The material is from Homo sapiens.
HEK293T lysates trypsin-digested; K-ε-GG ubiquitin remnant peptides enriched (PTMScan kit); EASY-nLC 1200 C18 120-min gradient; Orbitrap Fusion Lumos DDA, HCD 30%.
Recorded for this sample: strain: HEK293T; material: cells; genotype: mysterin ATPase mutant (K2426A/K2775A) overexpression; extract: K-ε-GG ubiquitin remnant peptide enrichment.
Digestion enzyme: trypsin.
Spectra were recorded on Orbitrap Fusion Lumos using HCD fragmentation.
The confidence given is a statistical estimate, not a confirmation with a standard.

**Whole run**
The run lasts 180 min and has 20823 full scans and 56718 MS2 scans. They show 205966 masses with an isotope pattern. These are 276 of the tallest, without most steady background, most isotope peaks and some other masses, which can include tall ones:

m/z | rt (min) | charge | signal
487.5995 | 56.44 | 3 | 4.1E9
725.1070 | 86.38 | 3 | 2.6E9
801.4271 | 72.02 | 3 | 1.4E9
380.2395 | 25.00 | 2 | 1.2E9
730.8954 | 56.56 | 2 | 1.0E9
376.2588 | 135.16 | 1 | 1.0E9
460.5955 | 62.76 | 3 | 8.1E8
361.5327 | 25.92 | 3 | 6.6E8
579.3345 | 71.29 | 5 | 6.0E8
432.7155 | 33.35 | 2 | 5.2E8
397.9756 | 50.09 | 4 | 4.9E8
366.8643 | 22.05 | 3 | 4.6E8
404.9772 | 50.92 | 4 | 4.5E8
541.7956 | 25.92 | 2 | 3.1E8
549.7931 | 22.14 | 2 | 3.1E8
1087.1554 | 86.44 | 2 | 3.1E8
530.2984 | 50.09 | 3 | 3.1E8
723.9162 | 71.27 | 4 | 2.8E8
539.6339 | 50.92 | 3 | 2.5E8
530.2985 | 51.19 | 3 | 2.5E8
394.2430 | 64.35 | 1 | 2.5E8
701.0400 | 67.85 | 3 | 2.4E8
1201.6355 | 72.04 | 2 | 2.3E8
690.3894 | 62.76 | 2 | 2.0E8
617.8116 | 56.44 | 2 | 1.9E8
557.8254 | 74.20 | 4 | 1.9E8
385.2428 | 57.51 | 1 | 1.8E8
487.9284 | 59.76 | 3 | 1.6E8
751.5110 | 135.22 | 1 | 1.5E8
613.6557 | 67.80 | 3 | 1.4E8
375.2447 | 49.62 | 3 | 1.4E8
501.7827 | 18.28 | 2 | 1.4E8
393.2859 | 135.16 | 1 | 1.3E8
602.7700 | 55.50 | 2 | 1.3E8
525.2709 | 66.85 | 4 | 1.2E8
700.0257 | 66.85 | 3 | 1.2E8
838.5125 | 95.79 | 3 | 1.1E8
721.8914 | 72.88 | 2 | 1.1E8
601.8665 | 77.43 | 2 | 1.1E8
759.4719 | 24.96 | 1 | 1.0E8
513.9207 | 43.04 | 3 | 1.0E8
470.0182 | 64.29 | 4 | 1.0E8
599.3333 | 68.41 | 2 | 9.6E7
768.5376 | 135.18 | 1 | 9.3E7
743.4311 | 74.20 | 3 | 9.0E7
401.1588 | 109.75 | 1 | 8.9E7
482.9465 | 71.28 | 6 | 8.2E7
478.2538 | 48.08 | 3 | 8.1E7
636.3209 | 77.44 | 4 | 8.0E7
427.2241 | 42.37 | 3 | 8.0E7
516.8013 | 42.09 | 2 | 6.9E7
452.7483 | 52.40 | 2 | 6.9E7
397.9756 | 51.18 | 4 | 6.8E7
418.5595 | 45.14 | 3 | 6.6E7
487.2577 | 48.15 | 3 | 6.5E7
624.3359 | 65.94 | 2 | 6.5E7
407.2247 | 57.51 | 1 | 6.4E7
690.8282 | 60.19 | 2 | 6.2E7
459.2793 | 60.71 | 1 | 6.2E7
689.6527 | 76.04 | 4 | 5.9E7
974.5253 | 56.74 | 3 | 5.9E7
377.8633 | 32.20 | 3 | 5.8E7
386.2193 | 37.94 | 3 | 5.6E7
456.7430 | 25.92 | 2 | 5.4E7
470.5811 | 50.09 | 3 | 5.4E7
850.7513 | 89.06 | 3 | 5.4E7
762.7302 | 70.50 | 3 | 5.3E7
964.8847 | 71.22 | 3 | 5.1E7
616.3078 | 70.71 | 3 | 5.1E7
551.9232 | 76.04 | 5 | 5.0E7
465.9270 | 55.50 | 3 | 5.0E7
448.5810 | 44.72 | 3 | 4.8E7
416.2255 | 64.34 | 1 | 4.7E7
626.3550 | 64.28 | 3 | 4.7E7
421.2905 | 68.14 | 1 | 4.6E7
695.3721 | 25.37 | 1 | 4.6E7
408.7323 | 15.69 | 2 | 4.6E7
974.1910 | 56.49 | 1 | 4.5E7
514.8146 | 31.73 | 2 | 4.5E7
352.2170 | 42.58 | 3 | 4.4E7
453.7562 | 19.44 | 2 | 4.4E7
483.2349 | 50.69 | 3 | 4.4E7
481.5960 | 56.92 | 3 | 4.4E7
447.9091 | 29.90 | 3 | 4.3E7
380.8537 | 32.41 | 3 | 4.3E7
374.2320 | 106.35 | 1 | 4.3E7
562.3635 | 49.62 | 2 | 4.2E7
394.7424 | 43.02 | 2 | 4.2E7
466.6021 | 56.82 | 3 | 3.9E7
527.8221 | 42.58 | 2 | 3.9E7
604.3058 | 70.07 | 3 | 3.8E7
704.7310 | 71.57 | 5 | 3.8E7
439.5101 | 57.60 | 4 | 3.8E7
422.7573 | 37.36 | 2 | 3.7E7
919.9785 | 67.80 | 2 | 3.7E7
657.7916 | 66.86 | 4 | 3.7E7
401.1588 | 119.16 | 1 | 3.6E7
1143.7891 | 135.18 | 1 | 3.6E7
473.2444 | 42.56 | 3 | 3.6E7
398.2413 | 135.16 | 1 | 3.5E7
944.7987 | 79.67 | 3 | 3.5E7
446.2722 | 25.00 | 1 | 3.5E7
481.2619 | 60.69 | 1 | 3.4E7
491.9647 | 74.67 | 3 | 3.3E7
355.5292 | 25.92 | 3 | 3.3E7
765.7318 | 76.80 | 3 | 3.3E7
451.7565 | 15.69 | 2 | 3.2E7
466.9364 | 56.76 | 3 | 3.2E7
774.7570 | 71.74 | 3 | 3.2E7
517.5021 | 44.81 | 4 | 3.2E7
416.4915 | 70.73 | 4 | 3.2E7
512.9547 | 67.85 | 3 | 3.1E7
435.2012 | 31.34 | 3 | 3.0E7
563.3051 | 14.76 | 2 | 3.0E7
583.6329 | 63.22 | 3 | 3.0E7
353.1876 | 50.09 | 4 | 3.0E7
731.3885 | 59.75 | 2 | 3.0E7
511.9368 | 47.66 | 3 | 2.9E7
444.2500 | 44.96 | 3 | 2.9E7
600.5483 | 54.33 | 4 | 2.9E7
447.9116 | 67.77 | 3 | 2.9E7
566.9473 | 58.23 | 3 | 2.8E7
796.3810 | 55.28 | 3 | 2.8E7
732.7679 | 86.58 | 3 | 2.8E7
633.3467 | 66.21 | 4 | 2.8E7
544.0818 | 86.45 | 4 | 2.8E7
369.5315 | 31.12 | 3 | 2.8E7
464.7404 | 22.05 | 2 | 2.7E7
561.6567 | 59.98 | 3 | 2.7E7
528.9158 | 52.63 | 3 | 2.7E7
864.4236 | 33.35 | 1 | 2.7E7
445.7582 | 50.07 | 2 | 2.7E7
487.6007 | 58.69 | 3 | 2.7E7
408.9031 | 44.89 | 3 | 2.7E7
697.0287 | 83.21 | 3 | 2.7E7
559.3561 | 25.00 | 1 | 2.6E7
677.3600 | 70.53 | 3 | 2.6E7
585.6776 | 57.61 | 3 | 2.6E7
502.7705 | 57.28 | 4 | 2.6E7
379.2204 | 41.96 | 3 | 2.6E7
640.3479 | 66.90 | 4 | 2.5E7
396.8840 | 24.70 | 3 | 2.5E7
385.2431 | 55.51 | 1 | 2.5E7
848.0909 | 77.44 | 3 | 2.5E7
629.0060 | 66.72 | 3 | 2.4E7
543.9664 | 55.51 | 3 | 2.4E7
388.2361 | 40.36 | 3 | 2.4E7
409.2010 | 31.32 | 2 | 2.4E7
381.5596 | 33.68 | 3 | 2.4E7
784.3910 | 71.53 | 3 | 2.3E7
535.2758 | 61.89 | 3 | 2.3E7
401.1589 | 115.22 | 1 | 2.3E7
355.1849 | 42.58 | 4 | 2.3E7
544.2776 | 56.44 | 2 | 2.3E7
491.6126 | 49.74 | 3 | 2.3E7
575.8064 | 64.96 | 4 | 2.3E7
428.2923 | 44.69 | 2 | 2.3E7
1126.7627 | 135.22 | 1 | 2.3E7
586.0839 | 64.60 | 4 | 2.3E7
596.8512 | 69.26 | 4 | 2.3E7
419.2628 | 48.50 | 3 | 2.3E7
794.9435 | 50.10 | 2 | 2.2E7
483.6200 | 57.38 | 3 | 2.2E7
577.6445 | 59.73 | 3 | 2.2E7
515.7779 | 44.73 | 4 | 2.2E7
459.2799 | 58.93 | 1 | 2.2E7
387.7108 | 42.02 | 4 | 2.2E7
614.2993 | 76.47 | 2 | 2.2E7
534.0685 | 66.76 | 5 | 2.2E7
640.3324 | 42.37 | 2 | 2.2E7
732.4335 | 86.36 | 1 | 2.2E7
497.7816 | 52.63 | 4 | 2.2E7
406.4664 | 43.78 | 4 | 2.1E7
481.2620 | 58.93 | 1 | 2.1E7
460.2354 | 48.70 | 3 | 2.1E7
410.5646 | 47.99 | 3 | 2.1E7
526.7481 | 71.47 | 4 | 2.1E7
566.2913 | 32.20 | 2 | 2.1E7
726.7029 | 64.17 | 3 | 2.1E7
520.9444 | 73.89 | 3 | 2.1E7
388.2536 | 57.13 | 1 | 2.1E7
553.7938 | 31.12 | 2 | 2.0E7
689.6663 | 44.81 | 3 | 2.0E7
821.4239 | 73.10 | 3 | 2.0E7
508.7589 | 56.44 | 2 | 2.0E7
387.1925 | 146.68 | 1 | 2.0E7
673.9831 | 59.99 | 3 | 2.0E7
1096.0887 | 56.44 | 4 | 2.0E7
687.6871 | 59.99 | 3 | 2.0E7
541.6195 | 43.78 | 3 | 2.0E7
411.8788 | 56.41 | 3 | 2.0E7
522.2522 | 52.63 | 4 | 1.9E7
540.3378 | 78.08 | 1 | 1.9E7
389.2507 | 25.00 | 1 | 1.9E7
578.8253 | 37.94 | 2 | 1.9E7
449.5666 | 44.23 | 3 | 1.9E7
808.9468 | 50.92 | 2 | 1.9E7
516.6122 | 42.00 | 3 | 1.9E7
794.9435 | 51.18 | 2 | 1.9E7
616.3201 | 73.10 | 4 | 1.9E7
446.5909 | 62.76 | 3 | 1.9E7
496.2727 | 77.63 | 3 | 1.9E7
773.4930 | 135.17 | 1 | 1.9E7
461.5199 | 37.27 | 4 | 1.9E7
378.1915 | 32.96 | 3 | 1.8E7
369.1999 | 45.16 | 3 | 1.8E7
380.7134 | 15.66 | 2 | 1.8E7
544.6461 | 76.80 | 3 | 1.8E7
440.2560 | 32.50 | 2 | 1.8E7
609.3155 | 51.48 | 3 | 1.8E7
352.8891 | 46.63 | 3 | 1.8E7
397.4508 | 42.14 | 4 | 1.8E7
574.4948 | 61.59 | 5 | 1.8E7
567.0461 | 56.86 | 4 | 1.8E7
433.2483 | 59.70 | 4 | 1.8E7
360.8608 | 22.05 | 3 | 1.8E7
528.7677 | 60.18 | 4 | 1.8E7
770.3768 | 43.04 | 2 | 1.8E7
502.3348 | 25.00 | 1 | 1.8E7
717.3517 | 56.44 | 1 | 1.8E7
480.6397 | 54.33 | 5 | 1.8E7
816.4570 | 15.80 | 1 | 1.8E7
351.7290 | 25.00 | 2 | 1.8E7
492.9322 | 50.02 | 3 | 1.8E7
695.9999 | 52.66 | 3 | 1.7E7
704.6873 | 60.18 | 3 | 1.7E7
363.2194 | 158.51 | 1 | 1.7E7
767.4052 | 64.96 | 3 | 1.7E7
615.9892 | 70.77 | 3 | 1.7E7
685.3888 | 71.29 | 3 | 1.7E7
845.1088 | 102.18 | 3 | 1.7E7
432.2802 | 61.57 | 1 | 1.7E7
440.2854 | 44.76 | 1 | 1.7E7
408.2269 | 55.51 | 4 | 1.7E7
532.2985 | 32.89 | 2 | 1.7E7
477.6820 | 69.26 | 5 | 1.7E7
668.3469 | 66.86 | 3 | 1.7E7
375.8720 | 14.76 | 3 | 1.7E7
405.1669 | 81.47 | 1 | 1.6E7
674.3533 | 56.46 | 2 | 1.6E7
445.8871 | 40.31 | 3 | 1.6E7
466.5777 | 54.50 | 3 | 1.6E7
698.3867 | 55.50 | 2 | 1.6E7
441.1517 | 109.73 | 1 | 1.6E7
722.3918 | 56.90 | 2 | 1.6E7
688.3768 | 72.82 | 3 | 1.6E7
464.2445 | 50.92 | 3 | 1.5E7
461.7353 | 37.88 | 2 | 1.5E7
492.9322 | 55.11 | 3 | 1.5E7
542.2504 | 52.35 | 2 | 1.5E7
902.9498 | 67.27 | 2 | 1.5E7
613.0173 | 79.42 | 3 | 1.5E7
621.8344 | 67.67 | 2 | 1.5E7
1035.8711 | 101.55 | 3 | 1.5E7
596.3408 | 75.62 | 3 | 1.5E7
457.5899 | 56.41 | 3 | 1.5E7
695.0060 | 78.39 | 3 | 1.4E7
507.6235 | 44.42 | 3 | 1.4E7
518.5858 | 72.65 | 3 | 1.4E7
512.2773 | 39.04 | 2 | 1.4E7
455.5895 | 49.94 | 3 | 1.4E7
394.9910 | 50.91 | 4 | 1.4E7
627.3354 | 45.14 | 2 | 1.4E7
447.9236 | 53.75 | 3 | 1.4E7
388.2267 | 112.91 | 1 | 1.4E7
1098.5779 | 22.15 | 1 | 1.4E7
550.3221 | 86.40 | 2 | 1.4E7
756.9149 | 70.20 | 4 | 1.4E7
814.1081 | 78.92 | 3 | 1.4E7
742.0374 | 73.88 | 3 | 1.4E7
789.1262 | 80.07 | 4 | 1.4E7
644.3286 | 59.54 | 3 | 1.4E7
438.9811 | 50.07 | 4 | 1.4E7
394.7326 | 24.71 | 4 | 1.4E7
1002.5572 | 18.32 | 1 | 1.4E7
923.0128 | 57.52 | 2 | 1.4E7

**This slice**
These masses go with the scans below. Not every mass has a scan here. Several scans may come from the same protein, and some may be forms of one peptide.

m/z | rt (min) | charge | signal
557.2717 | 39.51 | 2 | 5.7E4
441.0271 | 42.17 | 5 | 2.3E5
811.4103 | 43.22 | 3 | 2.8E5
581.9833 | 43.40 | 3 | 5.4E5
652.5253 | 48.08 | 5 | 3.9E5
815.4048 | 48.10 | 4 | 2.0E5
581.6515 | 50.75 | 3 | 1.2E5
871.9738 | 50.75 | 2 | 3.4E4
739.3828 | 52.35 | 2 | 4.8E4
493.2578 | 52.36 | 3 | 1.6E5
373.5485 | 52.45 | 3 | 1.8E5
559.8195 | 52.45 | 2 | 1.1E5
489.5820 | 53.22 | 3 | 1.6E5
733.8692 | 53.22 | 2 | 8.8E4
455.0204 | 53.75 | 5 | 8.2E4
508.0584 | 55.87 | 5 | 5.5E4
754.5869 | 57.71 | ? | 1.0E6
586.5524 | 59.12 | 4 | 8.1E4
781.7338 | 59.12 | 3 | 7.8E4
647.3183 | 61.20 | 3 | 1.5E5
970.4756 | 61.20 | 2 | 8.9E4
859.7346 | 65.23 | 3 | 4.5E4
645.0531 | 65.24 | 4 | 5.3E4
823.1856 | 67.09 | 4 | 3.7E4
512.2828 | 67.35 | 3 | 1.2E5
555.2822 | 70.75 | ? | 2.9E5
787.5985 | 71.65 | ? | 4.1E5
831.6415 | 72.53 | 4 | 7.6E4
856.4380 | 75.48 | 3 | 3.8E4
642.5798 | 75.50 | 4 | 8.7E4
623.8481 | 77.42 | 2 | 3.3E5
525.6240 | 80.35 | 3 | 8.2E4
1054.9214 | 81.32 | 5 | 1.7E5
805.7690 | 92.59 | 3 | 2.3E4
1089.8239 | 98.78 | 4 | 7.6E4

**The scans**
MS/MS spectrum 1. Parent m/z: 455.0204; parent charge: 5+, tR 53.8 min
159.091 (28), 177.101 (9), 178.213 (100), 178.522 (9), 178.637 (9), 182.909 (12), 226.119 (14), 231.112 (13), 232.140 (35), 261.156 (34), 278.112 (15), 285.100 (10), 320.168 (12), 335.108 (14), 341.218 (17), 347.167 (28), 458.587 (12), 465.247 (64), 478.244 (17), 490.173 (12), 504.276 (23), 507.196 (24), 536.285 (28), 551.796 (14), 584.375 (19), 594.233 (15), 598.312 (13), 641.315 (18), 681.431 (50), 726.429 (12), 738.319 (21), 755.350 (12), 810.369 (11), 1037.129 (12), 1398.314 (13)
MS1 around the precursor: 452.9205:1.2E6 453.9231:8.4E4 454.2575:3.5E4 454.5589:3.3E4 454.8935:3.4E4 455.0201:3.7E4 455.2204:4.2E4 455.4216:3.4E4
Suggested sequence: EFLAHSAK[+114.0429]VHSVAWSC[+57.0215]DGR [60%]
Source protein: THO complex subunit 3 (THOC3, Q96J01), if the peptide is right
Peak annotations:
232.140 → y2
347.167 → y3
159.091 → immonium W
507.196 → y4
594.233 → y5
490.173 → y4-NH3

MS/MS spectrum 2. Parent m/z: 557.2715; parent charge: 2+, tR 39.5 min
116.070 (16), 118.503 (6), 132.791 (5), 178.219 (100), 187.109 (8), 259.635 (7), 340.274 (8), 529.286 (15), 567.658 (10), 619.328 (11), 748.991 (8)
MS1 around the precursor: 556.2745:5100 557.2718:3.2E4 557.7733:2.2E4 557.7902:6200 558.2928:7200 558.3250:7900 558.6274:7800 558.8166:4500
Suggested sequence: QAPEK[+114.0429]QMAP [65%]
Source protein: Golgi pH regulator A (GPR89A, B7ZAQ6), if the peptide is right
Peak annotations:
116.070 → y1
187.109 → y2

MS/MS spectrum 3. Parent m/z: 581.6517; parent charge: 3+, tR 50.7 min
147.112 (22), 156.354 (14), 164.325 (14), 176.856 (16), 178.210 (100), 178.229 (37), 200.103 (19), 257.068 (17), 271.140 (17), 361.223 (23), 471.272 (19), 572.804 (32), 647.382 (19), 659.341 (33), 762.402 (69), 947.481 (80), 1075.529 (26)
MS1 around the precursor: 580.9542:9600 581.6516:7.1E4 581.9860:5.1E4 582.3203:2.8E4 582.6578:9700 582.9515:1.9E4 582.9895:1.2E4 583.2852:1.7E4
Suggested sequence: QALLK[+114.0429]QGQDNLSSVK [99%]
Source protein: Endoplasmic reticulum resident protein 29 (ERP29, P30040)
Peak annotations:
947.481 → y9
762.402 → y7
659.341 → y11^2
1075.529 → y10
147.112 → y1
200.103 → b2
647.382 → y6

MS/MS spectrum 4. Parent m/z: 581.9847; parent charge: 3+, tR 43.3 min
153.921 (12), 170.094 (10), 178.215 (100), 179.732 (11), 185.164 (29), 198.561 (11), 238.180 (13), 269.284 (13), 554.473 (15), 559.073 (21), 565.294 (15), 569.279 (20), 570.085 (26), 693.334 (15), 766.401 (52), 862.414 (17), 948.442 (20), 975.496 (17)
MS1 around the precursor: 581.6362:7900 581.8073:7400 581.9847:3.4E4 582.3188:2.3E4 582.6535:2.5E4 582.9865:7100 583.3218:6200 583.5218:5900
Suggested sequence: VLSQK[+114.0429]VIAHSEYQK [60%]
Source protein: 5-formyltetrahydrofolate cyclo-ligase (MTHFS, P49914), if the peptide is right
Peak annotations:
766.401 → y12^2
185.164 → a2
862.414 → y7
975.496 → y8

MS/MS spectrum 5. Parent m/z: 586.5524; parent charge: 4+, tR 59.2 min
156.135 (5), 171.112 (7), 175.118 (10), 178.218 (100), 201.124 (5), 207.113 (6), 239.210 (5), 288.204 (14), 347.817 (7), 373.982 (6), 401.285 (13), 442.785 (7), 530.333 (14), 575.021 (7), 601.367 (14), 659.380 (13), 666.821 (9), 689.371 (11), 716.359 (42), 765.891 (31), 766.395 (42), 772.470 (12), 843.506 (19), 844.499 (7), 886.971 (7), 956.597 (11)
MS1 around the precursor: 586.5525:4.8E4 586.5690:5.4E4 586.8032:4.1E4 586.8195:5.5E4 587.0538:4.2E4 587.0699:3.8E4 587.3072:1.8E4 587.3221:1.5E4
Suggested sequence: AVEEEDKMTPEQLAIK[+114.0429]NVGK [85%]
Source protein: 26S proteasome non-ATPase regulatory subunit 14 (PSMD14, O00487)
Peak annotations:
843.506 → y7
659.380 → y5
772.470 → y6
956.597 → y8
171.112 → b2

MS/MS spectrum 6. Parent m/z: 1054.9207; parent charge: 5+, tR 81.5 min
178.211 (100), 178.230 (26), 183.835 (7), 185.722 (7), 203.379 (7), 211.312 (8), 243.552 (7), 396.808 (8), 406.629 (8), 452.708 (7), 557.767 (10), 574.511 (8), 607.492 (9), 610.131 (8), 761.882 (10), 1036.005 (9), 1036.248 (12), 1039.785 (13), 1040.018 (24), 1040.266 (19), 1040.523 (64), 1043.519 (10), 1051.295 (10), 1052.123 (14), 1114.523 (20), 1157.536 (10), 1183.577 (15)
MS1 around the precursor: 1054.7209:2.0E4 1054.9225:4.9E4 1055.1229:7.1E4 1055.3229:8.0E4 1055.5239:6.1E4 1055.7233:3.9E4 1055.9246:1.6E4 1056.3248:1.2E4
Suggested sequence: unknown

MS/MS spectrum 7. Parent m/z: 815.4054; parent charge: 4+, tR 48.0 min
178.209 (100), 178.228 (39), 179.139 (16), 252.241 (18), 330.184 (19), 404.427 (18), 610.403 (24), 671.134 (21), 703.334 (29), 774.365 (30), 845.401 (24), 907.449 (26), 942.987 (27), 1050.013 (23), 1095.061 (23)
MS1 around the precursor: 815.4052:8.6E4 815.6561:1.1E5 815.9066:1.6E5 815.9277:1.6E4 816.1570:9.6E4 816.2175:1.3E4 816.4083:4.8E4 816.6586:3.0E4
Suggested sequence: KESKEEETSIDVAGKPNEVTK[+114.0429]AAESPDQK [25%] or K[+114.0429]ESKEEETSIDVAGKPNEVTKAAESPDQK [10%] or KESK[+114.0429]EEETSIDVAGKPNEVTKAAESPDQK [10%] or KESKEEETSIDVAGK[+114.0429]PNEVTKAAESPDQK [10%]
The site of the modification is ambiguous.
Source protein: Monocarboxylate transporter 1 (SLC16A1, P53985), if the peptide is right
Peak annotations (top candidate):
774.365 → y7
703.334 → y6
845.401 → y8

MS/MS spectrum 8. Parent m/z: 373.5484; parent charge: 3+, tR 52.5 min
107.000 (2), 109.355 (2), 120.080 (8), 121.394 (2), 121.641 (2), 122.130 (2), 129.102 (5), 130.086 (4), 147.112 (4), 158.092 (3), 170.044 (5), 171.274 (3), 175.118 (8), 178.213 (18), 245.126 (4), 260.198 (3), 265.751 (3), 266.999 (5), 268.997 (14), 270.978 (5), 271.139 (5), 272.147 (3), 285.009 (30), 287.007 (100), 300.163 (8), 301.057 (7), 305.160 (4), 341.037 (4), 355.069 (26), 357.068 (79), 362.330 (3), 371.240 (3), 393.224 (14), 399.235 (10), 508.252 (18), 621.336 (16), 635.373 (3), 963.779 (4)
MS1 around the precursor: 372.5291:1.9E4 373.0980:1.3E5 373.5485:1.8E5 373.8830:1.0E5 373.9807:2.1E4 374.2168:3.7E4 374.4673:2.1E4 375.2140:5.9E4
Suggested sequence: GK[+114.0429]VVIDAFR [99%]
Source protein: 26S proteasome non-ATPase regulatory subunit 14 (PSMD14, O00487)
Peak annotations:
508.252 → y4
621.336 → y5
393.224 → y3
399.235 → b3
175.118 → y1
300.163 → b2
120.080 → immonium F
305.160 → y2-NH3
371.240 → a3
158.092 → y1-NH3

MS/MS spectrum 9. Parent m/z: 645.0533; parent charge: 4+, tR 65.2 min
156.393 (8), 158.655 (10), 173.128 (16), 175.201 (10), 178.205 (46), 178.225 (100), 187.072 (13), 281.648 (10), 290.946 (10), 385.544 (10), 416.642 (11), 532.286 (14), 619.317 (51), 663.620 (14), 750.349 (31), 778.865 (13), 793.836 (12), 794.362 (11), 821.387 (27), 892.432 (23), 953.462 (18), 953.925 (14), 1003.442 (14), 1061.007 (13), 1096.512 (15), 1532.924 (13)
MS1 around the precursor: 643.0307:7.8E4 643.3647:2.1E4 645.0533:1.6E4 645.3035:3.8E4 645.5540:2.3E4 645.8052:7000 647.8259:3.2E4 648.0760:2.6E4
Suggested sequence: VTGEADVEFATHEEAVAAMSK[+114.0429]DR [90%]
Source protein: Heterogeneous nuclear ribonucleoprotein F (HNRNPF, P52597)
Peak annotations:
619.317 → y4
750.349 → y5
821.387 → y6
892.432 → y7
173.128 → a2
532.286 → y3
793.836 → b15^2

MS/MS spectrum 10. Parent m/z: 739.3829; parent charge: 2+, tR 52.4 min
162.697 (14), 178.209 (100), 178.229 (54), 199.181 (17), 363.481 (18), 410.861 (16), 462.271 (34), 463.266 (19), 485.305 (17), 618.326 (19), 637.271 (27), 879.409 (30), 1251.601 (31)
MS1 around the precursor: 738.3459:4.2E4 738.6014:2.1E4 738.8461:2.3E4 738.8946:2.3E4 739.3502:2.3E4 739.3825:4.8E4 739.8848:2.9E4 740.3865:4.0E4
Suggested sequence: LLSWVK[+114.0429]SSGC[+57.0215]AR [90%]
Source protein: Proteasome assembly chaperone 2 (PSMG2, Q969U7)
Peak annotations:
1251.601 → y10
879.409 → y7
637.271 → y6
199.181 → a2

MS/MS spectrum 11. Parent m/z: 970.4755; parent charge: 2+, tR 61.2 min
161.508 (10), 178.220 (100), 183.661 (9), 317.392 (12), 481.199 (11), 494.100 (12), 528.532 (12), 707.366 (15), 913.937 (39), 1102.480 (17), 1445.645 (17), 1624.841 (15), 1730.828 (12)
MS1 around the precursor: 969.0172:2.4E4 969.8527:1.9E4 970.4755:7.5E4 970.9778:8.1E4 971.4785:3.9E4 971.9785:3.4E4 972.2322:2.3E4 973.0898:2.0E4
Suggested sequence: IPGGGITK[+114.0429]TLYDESC[+57.0215]SK [90%]
Source protein: Proteasome assembly chaperone 2 (PSMG2, Q969U7)
Peak annotations:
913.937 → y16^2
1445.645 → y11
1102.480 → y9
481.199 → y4

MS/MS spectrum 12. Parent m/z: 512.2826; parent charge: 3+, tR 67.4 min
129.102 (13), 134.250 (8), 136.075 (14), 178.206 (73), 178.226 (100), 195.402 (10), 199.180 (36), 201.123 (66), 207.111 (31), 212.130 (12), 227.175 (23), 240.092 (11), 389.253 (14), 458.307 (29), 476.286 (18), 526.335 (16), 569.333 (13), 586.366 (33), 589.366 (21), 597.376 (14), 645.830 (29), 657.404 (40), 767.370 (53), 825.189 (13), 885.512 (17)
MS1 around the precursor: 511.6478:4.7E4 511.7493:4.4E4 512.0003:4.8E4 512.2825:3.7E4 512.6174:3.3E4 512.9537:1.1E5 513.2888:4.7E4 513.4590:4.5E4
Suggested sequence: LLQTMDMIISK[+114.0429]K [85%]
Source protein: Golgi pH regulator A (GPR89A, B7ZAQ6)
Peak annotations:
199.180 → a2
645.830 → y10-H2O^2
227.175 → b2
589.366 → y4
476.286 → y3
389.253 → y2
129.102 → y1-H2O

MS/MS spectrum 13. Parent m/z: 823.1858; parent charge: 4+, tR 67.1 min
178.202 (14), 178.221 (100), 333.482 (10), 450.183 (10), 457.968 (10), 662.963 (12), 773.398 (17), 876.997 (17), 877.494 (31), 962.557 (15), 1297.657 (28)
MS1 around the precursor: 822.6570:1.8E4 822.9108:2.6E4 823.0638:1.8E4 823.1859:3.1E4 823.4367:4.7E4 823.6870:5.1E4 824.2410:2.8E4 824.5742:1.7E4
Suggested sequence: GLHSK[+114.0429]LTGAGGGGC[+57.0215]GITLLKPGLEQPEVEATK [50%] or GLHSKLTGAGGGGC[+57.0215]GITLLK[+114.0429]PGLEQPEVEATK [5%]
The site of the modification is ambiguous.
Source protein: Mevalonate kinase (MVK, Q03426), if the peptide is right
Peak annotations (top candidate):
877.494 → y16^2 13C
1297.657 → y12
773.398 → y7
876.997 → y16^2

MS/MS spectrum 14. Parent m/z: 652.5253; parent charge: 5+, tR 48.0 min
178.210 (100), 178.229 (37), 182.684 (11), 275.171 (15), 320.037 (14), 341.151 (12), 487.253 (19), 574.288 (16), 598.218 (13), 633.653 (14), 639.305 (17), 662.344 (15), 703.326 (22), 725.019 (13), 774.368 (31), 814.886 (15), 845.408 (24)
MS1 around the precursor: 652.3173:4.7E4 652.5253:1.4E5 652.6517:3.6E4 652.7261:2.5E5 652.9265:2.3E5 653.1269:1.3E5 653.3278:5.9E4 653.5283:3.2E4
Suggested sequence: KESKEEETSIDVAGKPNEVTK[+114.0429]AAESPDQK [30%] or KESK[+114.0429]EEETSIDVAGKPNEVTKAAESPDQK [10%] or KESKEEETSIDVAGK[+114.0429]PNEVTKAAESPDQK [10%] or K[+114.0429]ESKEEETSIDVAGKPNEVTKAAESPDQK [5%]
The site of the modification is ambiguous.
Source protein: Monocarboxylate transporter 1 (SLC16A1, P53985), if the peptide is right
Peak annotations (top candidate):
774.368 → y7
845.408 → y8
703.326 → y6
487.253 → y4
574.288 → y5
275.171 → y2

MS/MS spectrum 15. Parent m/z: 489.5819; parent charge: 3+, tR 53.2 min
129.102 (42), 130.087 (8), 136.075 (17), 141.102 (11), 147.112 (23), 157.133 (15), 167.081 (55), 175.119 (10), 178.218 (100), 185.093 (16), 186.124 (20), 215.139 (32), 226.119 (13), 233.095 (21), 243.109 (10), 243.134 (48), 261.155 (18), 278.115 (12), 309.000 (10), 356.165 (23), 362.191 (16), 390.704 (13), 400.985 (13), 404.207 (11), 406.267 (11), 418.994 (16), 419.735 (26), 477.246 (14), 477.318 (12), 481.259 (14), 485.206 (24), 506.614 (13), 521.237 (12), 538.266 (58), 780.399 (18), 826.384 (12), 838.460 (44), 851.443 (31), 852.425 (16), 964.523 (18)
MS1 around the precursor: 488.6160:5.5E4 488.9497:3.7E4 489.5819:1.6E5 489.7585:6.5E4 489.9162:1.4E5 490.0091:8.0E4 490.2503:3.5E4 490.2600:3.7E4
Suggested sequence: EMLELAK[+114.0429]NYNK [99%]
Source protein: 26S proteasome non-ATPase regulatory subunit 14 (PSMD14, O00487)
Peak annotations:
538.266 → y4
129.102 → y1-H2O
851.443 → y6
485.206 → b4-H2O
356.165 → b3-H2O
147.112 → y1
233.095 → a2
964.523 → y7
261.155 → y2
780.399 → y5
136.075 → immonium Y
390.704 → y5^2
521.237 → y4-NH3
130.087 → y1-NH3

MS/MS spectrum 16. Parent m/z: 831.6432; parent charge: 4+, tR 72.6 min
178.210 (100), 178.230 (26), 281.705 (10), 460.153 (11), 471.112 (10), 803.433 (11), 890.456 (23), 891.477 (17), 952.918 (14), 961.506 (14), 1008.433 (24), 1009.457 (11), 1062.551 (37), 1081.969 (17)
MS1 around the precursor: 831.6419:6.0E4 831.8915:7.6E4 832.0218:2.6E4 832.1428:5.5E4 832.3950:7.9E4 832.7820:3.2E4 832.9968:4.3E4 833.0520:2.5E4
Suggested sequence: GHGDSVDQLC[+57.0215]WHPSNPDLFVTASGDK[+114.0429]TIR [60%]
Source protein: THO complex subunit 3 (THOC3, Q96J01), if the peptide is right
Peak annotations:
1062.551 → y9
1008.433 → b18^2
890.456 → y7
1081.969 → b19^2
961.506 → y8
803.433 → y6

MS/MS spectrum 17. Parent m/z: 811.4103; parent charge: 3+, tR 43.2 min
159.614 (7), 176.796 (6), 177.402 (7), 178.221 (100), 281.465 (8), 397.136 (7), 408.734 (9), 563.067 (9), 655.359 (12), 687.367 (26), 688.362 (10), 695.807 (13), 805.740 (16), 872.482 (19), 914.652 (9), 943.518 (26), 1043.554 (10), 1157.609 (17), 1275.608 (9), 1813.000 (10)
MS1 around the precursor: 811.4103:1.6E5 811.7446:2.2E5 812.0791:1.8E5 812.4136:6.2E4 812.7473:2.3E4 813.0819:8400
Suggested sequence: KESK[+114.0429]EEETSIDVAGKPNEVTK [55%] or K[+114.0429]ESKEEETSIDVAGKPNEVTK [30%]
The site of the modification is ambiguous.
Source protein: Monocarboxylate transporter 1 (SLC16A1, P53985)
Peak annotations (top candidate):
943.518 → y9
687.367 → y6
872.482 → y8
1157.609 → y11
805.740 → prec-NH3^3
695.807 → b11^2
1275.608 → b10

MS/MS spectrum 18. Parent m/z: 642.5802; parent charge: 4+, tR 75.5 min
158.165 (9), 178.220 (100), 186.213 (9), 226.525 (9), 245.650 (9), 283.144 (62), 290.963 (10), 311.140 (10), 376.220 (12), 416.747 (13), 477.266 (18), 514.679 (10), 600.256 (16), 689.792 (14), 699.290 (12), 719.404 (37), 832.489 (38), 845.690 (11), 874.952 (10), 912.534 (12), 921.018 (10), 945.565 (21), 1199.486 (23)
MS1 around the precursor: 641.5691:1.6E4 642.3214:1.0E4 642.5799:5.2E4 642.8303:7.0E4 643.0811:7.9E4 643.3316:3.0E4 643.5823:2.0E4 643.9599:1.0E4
Suggested sequence: FYFQC[+57.0215]EGHEPTLLLIK[+114.0429]TTQK [90%]
Source protein: TBC1 domain family member 24 (TBC1D24, Q9ULP9)
Peak annotations:
283.144 → a2
832.489 → y6
719.404 → y5
945.565 → y7
477.266 → y4
416.747 → y6^2
376.220 → y3
311.140 → b2

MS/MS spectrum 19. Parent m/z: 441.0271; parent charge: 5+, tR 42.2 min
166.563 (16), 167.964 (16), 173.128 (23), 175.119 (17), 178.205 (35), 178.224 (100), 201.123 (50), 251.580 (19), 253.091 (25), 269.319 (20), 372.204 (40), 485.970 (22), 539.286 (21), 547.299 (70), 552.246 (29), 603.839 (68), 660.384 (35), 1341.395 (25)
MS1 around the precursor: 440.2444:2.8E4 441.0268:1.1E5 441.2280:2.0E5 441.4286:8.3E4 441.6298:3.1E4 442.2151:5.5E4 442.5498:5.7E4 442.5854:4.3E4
Suggested sequence: DLHDANTDLIGRHPK[+114.0429]QEK [75%] or DLHDANTDLIGRHPKQEK[+114.0429] [15%]
The site of the modification is ambiguous.
Source protein: Monocarboxylate transporter 1 (SLC16A1, P53985)
Peak annotations (top candidate):
547.299 → y8^2
603.839 → y9^2
201.123 → a2
372.204 → y5^2
660.384 → y10^2
552.246 → b5

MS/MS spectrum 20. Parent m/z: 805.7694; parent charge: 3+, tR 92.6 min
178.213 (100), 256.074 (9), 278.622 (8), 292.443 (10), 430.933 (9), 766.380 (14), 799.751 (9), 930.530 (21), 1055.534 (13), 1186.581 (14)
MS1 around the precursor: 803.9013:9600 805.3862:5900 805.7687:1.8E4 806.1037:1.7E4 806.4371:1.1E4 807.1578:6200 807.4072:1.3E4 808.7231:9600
Suggested sequence: KDQVELVENMVTVGK[+114.0429]TILER [60%]
Source protein: Adenosine 5'-monophosphoramidase HINT3 (HINT3, Q9NQE9), if the peptide is right
Peak annotations:
930.530 → y7
1186.581 → b10
1055.534 → b9
799.751 → prec-H2O^3

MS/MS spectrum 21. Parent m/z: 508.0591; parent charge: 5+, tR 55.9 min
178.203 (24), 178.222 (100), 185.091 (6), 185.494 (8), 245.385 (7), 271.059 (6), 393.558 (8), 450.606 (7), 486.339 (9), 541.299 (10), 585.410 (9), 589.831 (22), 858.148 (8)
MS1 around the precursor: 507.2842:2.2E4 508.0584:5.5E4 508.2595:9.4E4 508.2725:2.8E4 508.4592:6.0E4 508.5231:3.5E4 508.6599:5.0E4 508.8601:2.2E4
Suggested sequence: MQSPHAK[+114.0429]ESFTPTEEHVLVVR [60%]
Source protein: a variant or close relative of Sphingomyelin phosphodiesterase 4 (SMPD4, Q9NXE4), if the peptide is right
Peak annotations:
589.831 → y10^2
541.299 → y9^2
486.339 → y4
585.410 → y5
393.558 → y10^3

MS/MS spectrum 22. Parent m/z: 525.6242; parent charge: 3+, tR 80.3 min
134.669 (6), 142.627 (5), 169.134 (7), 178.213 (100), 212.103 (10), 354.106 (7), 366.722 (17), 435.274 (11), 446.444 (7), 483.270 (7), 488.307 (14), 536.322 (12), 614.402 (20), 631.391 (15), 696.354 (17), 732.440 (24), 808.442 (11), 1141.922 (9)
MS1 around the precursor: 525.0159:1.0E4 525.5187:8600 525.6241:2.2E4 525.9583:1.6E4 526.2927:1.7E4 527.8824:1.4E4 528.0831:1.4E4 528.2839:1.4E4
Suggested sequence: LGDPLEAFPVFK[+114.0429]K [70%] or LGDPLEAFPVFKK[+114.0429] [20%]
The site of the modification is ambiguous.
Source protein: N-alpha-acetyltransferase 40 (NAA40, Q86UY6)
Peak annotations (top candidate):
732.440 → y5
366.722 → y5^2
696.354 → b7
536.322 → y3

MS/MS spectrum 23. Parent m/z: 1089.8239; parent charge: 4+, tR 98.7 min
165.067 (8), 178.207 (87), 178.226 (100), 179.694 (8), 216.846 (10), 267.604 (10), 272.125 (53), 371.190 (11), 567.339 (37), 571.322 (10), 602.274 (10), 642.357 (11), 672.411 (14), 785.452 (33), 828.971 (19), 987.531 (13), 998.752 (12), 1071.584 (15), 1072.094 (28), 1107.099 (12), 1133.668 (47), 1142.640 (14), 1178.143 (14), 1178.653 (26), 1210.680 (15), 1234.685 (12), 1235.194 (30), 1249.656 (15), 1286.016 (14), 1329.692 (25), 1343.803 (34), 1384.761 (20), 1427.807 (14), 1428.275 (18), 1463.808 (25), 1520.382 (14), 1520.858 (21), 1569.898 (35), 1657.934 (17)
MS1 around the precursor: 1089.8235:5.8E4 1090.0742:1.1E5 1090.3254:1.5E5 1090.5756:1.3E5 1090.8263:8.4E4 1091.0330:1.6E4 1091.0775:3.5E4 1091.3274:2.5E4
Suggested sequence: unknown

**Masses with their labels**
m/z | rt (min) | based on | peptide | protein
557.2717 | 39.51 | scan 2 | QAPEK[+114.0429]QMAP (uncertain) | GPR89A, if the peptide is right
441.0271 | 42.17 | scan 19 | DLHDANTDLIGRHPK[+114.0429]QEK (site uncertain) | SLC16A1
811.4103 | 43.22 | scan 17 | KESK[+114.0429]EEETSIDVAGKPNEVTK (site uncertain) | SLC16A1
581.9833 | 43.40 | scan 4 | VLSQK[+114.0429]VIAHSEYQK (uncertain) | MTHFS, if the peptide is right
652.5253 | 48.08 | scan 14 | KESKEEETSIDVAGKPNEVTK[+114.0429]AAESPDQK (only a guess) | SLC16A1, if the peptide is right
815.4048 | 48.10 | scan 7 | KESKEEETSIDVAGKPNEVTK[+114.0429]AAESPDQK (only a guess) | SLC16A1, if the peptide is right
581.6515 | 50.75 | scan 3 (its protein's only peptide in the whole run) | QALLK[+114.0429]QGQDNLSSVK | ERP29 (rests on one peptide)
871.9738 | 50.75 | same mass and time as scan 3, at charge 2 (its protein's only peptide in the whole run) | QALLK[+114.0429]QGQDNLSSVK | ERP29 (rests on one peptide)
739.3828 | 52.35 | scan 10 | LLSWVK[+114.0429]SSGC[+57.0215]AR | PSMG2
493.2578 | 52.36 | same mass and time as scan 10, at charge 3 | LLSWVK[+114.0429]SSGC[+57.0215]AR | PSMG2
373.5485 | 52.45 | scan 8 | GK[+114.0429]VVIDAFR | PSMD14
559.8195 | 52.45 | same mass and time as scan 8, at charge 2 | GK[+114.0429]VVIDAFR | PSMD14
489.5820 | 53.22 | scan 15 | EMLELAK[+114.0429]NYNK | PSMD14
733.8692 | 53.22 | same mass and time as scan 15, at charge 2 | EMLELAK[+114.0429]NYNK | PSMD14
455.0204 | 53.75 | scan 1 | EFLAHSAK[+114.0429]VHSVAWSC[+57.0215]DGR (uncertain) | THOC3, if the peptide is right
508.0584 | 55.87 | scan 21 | MQSPHAK[+114.0429]ESFTPTEEHVLVVR (uncertain) | a variant or close relative of SMPD4, if the peptide is right
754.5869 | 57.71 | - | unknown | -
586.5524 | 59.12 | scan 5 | AVEEEDKMTPEQLAIK[+114.0429]NVGK | PSMD14
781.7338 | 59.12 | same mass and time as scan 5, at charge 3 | AVEEEDKMTPEQLAIK[+114.0429]NVGK | PSMD14
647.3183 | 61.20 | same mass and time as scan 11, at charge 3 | IPGGGITK[+114.0429]TLYDESC[+57.0215]SK | PSMG2
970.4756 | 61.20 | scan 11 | IPGGGITK[+114.0429]TLYDESC[+57.0215]SK | PSMG2
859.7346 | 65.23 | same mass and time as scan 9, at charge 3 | VTGEADVEFATHEEAVAAMSK[+114.0429]DR | HNRNPF
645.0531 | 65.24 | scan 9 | VTGEADVEFATHEEAVAAMSK[+114.0429]DR | HNRNPF
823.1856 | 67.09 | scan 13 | GLHSK[+114.0429]LTGAGGGGC[+57.0215]GITLLKPGLEQPEVEATK (uncertain) | MVK, if the peptide is right
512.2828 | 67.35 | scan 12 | LLQTMDMIISK[+114.0429]K | GPR89A
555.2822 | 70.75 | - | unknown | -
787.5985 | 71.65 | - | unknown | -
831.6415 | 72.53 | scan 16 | GHGDSVDQLC[+57.0215]WHPSNPDLFVTASGDK[+114.0429]TIR (uncertain) | THOC3, if the peptide is right
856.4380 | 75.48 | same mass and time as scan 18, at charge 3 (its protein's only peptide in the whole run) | FYFQC[+57.0215]EGHEPTLLLIK[+114.0429]TTQK | TBC1D24 (rests on one peptide)
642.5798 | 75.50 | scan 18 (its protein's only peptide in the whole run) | FYFQC[+57.0215]EGHEPTLLLIK[+114.0429]TTQK | TBC1D24 (rests on one peptide)
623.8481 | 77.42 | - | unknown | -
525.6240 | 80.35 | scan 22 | LGDPLEAFPVFK[+114.0429]K (site uncertain) | NAA40
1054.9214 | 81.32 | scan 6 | unknown | -
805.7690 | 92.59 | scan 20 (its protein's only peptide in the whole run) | KDQVELVENMVTVGK[+114.0429]TILER (uncertain) | HINT3, if the peptide is right (rests on one peptide)
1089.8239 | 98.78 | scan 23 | unknown | -

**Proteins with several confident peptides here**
- Scans 5, 8 and 15: 3 peptides of 26S proteasome non-ATPase regulatory subunit 14 (PSMD14, O00487). These scans cover residues 153-161 and 247-277 of its 310 residues.
- Scans 10 and 11: 2 peptides of Proteasome assembly chaperone 2 (PSMG2, Q969U7). These scans cover residues 106-117 and 181-197 of its 264 residues.
- Scans 17 and 19: 2 peptides of Monocarboxylate transporter 1 (SLC16A1, P53985). These scans cover residues 225-242 and 459-479 of its 500 residues. Scans 7 and 14 may belong here too.